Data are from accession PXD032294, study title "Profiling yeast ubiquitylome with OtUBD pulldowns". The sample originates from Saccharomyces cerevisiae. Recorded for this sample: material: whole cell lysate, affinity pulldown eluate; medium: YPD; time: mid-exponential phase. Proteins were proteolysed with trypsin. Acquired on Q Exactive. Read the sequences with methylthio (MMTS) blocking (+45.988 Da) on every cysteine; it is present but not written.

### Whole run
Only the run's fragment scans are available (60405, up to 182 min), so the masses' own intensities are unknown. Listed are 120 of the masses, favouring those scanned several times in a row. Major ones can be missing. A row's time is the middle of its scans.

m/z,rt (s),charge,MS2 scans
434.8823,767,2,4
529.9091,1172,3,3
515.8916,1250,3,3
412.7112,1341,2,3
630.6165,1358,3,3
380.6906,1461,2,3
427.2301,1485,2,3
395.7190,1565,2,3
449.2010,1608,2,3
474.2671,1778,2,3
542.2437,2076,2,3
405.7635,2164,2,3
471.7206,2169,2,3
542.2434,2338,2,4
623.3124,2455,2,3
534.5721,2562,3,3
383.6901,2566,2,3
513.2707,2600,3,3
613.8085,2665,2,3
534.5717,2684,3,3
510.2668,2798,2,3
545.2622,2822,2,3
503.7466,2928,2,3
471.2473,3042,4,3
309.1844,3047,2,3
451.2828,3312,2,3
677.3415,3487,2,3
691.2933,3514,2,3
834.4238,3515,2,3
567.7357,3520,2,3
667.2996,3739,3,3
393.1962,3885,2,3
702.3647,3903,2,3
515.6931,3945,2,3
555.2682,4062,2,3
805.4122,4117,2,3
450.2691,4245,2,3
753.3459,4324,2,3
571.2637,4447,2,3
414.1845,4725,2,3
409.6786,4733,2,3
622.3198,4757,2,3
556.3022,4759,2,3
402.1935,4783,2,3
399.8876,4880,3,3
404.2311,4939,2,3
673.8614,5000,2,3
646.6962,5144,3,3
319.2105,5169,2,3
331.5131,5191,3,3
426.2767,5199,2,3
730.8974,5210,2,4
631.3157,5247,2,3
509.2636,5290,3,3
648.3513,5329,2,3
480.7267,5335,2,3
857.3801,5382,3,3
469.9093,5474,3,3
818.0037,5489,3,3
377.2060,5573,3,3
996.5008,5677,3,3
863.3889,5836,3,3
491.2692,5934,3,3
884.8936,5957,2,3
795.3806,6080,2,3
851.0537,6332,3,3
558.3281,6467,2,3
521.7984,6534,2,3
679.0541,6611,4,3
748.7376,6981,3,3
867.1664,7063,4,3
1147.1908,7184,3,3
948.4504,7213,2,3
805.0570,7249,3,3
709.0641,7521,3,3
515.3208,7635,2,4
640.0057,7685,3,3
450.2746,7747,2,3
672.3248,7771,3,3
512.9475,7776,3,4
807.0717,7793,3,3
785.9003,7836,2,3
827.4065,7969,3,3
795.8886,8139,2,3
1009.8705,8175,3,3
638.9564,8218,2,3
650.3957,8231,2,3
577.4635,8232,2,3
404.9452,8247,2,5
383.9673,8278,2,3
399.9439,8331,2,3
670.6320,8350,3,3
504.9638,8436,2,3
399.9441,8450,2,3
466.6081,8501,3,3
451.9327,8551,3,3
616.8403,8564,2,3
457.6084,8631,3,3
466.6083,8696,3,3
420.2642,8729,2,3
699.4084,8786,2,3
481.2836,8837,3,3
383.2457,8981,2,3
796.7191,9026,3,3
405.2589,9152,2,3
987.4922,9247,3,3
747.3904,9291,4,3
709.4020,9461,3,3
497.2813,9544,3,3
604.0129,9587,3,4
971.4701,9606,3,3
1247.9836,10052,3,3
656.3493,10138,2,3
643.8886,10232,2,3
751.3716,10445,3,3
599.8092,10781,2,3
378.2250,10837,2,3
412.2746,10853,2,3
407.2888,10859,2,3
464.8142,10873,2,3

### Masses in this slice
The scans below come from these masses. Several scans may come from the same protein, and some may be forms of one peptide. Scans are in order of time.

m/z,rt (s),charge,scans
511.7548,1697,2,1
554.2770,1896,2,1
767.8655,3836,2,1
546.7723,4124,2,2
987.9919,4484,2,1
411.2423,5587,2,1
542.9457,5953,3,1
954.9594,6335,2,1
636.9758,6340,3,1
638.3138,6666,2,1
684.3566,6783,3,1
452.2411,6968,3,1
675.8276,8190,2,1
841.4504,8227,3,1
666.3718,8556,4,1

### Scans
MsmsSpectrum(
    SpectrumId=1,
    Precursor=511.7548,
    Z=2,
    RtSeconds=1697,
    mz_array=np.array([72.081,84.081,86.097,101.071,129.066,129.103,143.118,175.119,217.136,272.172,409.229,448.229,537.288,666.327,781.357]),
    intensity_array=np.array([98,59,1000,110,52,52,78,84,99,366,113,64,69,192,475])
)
Peptide call: GAIDEQHPR
Confidence: high, 99%
Source protein: Pyruvate decarboxylase isozyme 2 (PDC5, P16467)
What each peak is: 86.097 immonium L/I; 781.357 y6; 272.172 y2; 666.327 y5; 409.229 y3; 101.071 a2; 175.119 y1; 537.288 y4; 129.066 b2

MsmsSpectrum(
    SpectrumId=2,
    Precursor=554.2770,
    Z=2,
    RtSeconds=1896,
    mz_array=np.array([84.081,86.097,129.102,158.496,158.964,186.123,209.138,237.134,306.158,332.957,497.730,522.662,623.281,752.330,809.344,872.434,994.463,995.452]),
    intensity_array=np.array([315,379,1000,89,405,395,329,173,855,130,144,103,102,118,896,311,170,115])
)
Peptide call: IGKGETTDMR
Confidence: high, 99%
Source protein: Transcription initiation factor IIB (SUA7, P29055)
What each peak is: 809.344 y7; 306.158 y2; 186.123 internal GK; 86.097 immonium L/I; 84.081 immonium K-NH3; 994.463 y9; 497.730 y9++; 752.330 y6; 623.281 y5

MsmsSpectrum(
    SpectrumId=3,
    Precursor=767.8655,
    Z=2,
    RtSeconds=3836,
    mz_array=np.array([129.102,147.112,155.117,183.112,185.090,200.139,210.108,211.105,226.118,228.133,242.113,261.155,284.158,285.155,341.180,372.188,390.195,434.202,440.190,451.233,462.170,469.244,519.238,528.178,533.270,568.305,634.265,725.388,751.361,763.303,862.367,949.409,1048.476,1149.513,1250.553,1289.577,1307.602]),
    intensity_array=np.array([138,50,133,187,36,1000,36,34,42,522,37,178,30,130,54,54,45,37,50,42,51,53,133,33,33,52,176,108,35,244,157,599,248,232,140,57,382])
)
Peptide call: NLGTTVSVEDEENK
Confidence: high, 99%
Source protein: Phosphate permease PHO89 (PHO89, P38361)
What each peak is: 200.139 a2; 949.409 y8; 228.133 b2; 1307.602 y12; 1048.476 y9; 763.303 y6; 1149.513 y10; 261.155 y2; 634.265 y5; 862.367 y7; 1250.553 y11; 129.102 y1-H2O; 519.238 y4; 285.155 b3; 1289.577 y12-H2O; 372.188 y3-H2O; 469.244 b5-H2O; 568.305 b6-H2O; 147.112 y1; 390.195 y3; 211.105 b2-NH3

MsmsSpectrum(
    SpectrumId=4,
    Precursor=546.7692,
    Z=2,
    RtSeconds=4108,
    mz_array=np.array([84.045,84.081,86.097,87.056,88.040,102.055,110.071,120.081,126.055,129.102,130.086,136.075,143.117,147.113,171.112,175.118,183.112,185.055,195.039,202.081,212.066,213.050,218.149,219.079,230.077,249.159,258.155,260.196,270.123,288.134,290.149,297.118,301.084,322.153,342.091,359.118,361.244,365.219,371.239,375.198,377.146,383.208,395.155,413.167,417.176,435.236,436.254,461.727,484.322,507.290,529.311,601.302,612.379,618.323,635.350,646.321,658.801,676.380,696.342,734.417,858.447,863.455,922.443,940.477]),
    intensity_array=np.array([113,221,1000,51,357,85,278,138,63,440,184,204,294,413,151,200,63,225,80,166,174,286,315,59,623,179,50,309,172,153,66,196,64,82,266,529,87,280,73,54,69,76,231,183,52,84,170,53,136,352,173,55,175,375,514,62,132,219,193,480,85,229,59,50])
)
Peptide call: DNEVQAAFAK
Confidence: high, 99%
Source protein: Transcription initiation factor IIB (SUA7, P29055)
What each peak is: 230.077 b2; 359.118 b3; 635.350 y6; 734.417 y7; 129.102 y1-H2O; 147.113 y1; 618.323 y6-NH3; 88.040 a1; 507.290 y5; 218.149 y2; 213.050 b2-NH3; 365.219 y3; 342.091 b3-NH3; 863.455 y8; 84.081 immonium K-NH3; 130.086 y1-NH3; 212.066 b2-H2O; 436.254 y4; 202.081 a2; 120.081 immonium F; 84.045 immonium E-H2O; 102.055 immonium E; 290.149 internal AAF; 87.056 immonium N

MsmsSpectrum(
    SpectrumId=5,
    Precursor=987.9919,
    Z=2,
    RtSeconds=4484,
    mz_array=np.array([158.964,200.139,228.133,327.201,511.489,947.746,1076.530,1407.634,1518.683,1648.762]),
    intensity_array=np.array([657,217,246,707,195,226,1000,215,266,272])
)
Peptide call: NLVIQTDDPSSSQQVSTR
Confidence: low, 60%
Source protein: Rho-GTPase-activating protein LRG1 (LRG1, P35688), if the peptide is right
What each peak is: 1076.530 y10; 327.201 b3; 1648.762 y15; 228.133 b2; 200.139 a2; 1407.634 y13

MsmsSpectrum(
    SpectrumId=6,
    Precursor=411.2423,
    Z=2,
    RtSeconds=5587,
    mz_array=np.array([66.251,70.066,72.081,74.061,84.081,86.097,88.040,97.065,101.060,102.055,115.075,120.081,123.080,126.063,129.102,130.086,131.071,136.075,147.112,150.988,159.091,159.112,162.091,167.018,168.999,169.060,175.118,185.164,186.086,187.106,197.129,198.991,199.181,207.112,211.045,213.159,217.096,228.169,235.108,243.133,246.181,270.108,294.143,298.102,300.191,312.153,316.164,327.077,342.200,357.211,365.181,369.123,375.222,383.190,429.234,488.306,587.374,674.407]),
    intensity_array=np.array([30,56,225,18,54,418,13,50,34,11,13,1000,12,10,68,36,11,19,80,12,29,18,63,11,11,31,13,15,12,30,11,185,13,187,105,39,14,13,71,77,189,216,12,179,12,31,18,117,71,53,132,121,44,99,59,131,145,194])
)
Peptide call: FSVLEVK
Confidence: high, 99%
Source protein: Phosphate permease PHO89 (PHO89, P38361)
What each peak is: 120.081 immonium F; 86.097 immonium L/I; 72.081 immonium V; 674.407 y6; 246.181 y2; 207.112 a2; 587.374 y5; 488.306 y4; 147.112 y1; 243.133 internal LE; 235.108 b2; 342.200 internal VLE; 129.102 y1-H2O; 429.234 internal SVLE; 84.081 immonium K-NH3; 357.211 y3-H2O; 375.222 y3; 213.159 internal VL; 130.086 y1-NH3; 187.106 internal SV; 159.112 internal SV-CO; 316.164 b3-H2O; 185.164 internal VL-CO; 217.096 b2-H2O; 228.169 y2-H2O; 300.191 internal SVL; 102.055 immonium E

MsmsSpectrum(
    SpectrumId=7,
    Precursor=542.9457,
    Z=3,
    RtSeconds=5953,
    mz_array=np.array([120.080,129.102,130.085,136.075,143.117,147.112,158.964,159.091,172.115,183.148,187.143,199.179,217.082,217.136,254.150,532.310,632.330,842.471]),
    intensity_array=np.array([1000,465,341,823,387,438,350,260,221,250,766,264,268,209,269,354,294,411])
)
Peptide call: unassigned

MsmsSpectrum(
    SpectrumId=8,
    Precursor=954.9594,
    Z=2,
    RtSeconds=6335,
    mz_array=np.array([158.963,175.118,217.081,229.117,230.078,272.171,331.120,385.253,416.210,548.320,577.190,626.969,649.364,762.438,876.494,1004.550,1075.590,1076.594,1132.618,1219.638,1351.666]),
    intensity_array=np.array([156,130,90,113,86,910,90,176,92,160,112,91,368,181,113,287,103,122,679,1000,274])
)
Peptide call: IDTDNMSGAQNLTYIPR
Confidence: high, 99%
Source protein: Transcription initiation factor IIB (SUA7, P29055)
What each peak is: 1219.638 y11; 272.171 y2; 1132.618 y10; 649.364 y5; 1004.550 y8; 762.438 y6; 385.253 y3; 548.320 y4; 175.118 y1; 1076.594 y9 iso1; 229.117 b2; 876.494 y7; 1075.590 y9; 217.081 internal DT; 230.078 internal DN

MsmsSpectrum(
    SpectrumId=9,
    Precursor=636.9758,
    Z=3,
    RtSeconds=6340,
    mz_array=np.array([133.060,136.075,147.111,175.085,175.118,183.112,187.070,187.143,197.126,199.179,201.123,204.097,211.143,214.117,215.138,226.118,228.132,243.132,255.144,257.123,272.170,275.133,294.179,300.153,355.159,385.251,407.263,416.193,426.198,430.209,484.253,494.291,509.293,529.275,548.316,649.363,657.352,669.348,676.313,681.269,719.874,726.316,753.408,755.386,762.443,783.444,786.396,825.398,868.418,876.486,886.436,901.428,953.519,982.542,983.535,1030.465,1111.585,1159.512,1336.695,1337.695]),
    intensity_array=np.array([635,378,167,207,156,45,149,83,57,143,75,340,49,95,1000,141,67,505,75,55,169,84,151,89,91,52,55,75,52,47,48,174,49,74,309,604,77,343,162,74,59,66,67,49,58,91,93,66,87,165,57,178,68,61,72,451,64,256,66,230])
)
The same neutral mass as scan 8, in a different charge state and at about the same time. Shared peaks include scan 8's y1, y2, y3, y4, y5, y6 and y7.
Peptide call: IDTDNMSGAQNLTYIPR
Confidence: fairly high, 90%
Source protein: Transcription initiation factor IIB (SUA7, P29055)
What each peak is: 649.363 y5; 136.075 immonium Y; 548.316 y4; 272.170 y2; 876.486 y7; 175.118 y1; 255.144 y2-NH3; 201.123 a2; 762.443 y6; 257.123 internal GAQ; 385.251 y3

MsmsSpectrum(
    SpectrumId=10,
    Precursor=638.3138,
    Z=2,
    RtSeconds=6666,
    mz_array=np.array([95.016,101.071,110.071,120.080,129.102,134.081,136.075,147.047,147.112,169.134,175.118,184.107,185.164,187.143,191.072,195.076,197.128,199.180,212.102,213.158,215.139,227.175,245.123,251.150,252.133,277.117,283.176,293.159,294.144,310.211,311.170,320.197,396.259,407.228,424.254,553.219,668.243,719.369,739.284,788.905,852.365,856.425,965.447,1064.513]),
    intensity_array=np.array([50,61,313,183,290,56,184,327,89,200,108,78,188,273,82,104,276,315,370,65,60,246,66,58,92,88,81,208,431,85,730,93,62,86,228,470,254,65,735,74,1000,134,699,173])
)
Peptide call: NPVILADACASR
Confidence: high, 99%
Source protein: Pyruvate decarboxylase isozyme 2 (PDC5, P16467)
What each peak is: 852.365 y8; 739.284 y7; 311.170 b3; 965.447 y9; 553.219 y5; 294.144 b3-NH3; 212.102 b2; 199.180 internal IL-CO; 197.128 internal PV; 668.243 y6; 227.175 internal IL; 424.254 b4; 293.159 b3-H2O; 169.134 internal PV-CO; 185.164 internal VI-CO; 1064.513 y10; 175.118 y1; 195.076 b2-NH3; 407.228 b4-NH3; 310.211 internal PVI; 283.176 a3; 184.107 a2; 245.123 y2-NH3; 213.158 internal VI; 396.259 a4

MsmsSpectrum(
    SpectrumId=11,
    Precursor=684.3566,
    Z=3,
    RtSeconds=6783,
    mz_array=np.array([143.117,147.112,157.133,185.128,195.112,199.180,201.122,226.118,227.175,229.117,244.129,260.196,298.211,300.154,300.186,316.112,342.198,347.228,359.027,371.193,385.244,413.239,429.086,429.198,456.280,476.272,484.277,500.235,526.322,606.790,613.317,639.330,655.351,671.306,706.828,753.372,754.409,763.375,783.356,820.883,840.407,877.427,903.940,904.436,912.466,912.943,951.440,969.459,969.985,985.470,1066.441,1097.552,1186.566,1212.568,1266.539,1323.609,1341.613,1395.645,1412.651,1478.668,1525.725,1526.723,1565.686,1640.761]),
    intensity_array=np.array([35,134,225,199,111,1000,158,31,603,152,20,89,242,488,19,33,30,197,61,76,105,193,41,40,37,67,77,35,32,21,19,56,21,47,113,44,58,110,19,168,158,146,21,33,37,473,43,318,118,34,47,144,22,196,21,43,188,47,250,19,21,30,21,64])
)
Peptide call: ILAIDIAEDKESNYESIK
Confidence: high, 99%
Source protein: Very-long-chain 3-oxoacyl-CoA reductase (IFA38, P38286) (or a close relative)
What each peak is: 199.180 a2; 227.175 b2; 300.154 internal AID; 912.943 y16++; 1412.651 y12; 298.211 b3; 157.133 internal LA-CO; 185.128 internal LA; 347.228 y3; 1212.568 y10; 413.239 internal LAID; 1341.613 y11; 820.883 y14++; 840.407 y7; 201.122 internal SI; 229.117 internal ID; 877.427 y15++; 1097.552 y9; 147.112 y1; 706.828 y12++; 763.375 y13++; 260.196 y2; 476.272 y4; 1640.761 y14; 639.330 y5; 671.306 y11++; 753.372 y6; 1323.609 y11-H2O; 951.440 y8-H2O; 429.198 internal DIAE; 904.436 y16-NH3++; 316.112 internal AED; 526.322 b5; 1526.723 y13 iso1; 342.198 internal IDI; 1525.725 y13; 903.940 y16-H2O++; 606.790 y10++; 244.129 internal DK

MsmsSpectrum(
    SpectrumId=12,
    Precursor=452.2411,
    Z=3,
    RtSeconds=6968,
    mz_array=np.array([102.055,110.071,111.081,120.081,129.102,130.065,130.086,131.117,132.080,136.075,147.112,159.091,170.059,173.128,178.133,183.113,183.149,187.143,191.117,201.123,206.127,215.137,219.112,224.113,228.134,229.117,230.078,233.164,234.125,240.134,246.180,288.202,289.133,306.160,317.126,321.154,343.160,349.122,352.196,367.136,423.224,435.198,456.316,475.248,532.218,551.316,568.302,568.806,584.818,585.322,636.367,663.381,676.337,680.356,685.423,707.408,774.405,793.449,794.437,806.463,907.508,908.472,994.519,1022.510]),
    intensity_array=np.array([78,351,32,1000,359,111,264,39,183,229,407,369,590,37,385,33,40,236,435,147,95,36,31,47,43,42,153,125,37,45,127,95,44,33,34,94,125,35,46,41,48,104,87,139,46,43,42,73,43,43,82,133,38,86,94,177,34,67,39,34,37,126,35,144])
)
Peptide call: AFLNDIEKFEK as its M+1 isotope
Confidence: high, 99%
Source protein: Sporulation protein RMD1 (RMD1, Q03441)
What each peak is: 120.081 immonium F; 191.117 a2; 147.112 y1; 129.102 y1-H2O; 130.086 y1-NH3; 1022.510 y8; 908.472 y7; 343.160 internal LND; 680.356 y5; 102.055 immonium E; 568.806 y9++ iso1; 793.449 y6; 423.224 y3; 551.316 y4; 568.302 y9++; 219.112 b2

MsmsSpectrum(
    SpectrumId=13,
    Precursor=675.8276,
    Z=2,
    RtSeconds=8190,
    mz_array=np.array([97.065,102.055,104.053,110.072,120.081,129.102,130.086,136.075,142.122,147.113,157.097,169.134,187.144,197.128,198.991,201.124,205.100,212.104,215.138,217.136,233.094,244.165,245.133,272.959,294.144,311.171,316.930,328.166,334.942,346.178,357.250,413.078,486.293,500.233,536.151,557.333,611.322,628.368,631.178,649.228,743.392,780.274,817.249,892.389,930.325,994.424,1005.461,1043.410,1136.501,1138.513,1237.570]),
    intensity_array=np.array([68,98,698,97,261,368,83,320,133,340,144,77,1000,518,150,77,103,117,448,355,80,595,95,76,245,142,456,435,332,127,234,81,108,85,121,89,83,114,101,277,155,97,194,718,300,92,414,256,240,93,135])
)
Peptide call: ITMLCDAAELPK
Confidence: high, 99%
Source protein: Transcription initiation factor IIB (SUA7, P29055)
What each peak is: 187.144 a2; 892.389 y8; 104.053 immonium M; 244.165 y2; 197.128 b2-H2O; 215.138 b2; 328.166 b3-H2O; 1005.461 y9; 129.102 y1-H2O; 217.136 internal ML-CO; 147.113 y1; 1136.501 y10; 357.250 y3; 743.392 y7; 1237.570 y11; 346.178 b3; 628.368 y6; 486.293 y4; 205.100 internal TM-CO; 102.055 immonium E; 245.133 internal ML; 557.333 y5; 130.086 y1-NH3; 233.094 internal TM

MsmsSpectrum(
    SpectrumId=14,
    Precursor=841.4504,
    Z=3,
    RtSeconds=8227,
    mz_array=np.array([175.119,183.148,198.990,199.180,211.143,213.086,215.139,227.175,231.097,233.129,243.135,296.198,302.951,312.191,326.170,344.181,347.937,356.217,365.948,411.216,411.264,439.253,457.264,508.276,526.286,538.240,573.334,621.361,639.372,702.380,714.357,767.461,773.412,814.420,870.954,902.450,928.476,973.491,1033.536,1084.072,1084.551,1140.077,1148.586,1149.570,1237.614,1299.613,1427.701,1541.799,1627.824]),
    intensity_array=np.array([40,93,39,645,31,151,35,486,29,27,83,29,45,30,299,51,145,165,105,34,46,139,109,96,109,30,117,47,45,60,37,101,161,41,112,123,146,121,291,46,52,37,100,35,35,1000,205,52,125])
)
Peptide call: LLETPIDLSLKPNDAEAEAEVVR
Confidence: high, 99%
Source protein: Pyruvate decarboxylase isozyme 2 (PDC5, P16467)
What each peak is: 1299.613 y12; 199.180 a2; 227.175 b2; 326.170 internal PID; 1033.536 y19++; 1427.701 y13; 356.217 b3; 773.412 y7; 213.086 internal ET-H2O; 928.476 y17++; 439.253 b4-H2O; 1627.824 y15; 902.450 y8; 973.491 y9; 573.334 y5; 870.954 y16++; 457.264 b4; 526.286 internal PIDLS; 1148.586 y21++; 183.148 internal PI-CO; 243.135 y4-NH3++; 702.380 y6; 344.181 internal LET; 1084.072 y20++; 639.372 internal PIDLSL; 814.420 y15++; 175.119 y1; 714.357 y13++; 1140.077 y21-NH3++; 211.143 internal PI; 312.191 internal TPI; 231.097 internal ET

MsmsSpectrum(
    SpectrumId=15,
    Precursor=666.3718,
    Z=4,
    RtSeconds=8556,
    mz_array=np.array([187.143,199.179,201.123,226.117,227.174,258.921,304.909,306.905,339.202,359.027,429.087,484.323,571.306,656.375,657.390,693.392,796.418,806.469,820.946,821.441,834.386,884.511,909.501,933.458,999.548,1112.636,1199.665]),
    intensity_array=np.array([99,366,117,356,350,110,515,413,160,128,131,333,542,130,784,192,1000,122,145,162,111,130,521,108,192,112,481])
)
Peptide call: DKLVDPQLIAN[+0.9840]GVVSLDNLPGVEKK
Confidence: fairly high, 90%
Source protein: Transcription initiation factor IIB (SUA7, P29055)
What each peak is: 796.418 b7; 657.390 y6; 571.306 b5; 909.501 b8; 1199.665 y11; 199.179 internal LI-CO; 226.117 b2-H2O; 227.174 internal LI; 999.548 y9; 821.441 y16++ iso1; 339.202 b3-H2O; 820.946 y16++; 884.511 y8; 201.123 internal SL; 1112.636 y10

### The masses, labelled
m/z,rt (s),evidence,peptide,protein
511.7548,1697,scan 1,GAIDEQHPR,PDC5
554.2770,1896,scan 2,IGKGETTDMR,SUA7
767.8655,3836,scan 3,NLGTTVSVEDEENK,PHO89
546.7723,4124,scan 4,DNEVQAAFAK,SUA7
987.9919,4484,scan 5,NLVIQTDDPSSSQQVSTR (uncertain),"LRG1, if the peptide is right"
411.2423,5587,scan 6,FSVLEVK,PHO89
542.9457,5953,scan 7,no label,-
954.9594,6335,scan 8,IDTDNMSGAQNLTYIPR,SUA7
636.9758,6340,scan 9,IDTDNMSGAQNLTYIPR,SUA7
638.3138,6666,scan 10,NPVILADACASR,PDC5
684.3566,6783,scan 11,ILAIDIAEDKESNYESIK,IFA38 (or a close relative)
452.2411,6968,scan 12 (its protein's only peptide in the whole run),AFLNDIEKFEK as its M+1 isotope,RMD1 (rests on one peptide)
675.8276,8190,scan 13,ITMLCDAAELPK,SUA7
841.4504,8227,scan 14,LLETPIDLSLKPNDAEAEAEVVR,PDC5
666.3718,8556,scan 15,DKLVDPQLIAN[+0.9840]GVVSLDNLPGVEKK,SUA7

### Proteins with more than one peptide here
- Scans 1, 10 and 14: 3 peptides of Pyruvate decarboxylase isozyme 2 (PDC5, P16467). These scans cover residues 180-202, 213-224 and 250-258 of its 563 residues.
- Scans 2, 4, 8, 9, 13 and 15: 5 peptides of Transcription initiation factor IIB (SUA7, P29055). These scans cover residues 96-105, 123-144, 225-241 and 321-345 of its 345 residues.
- Scans 3 and 6: 2 peptides of Phosphate permease PHO89 (PHO89, P38361). These scans cover residues 169-175 and 293-306 of its 574 residues.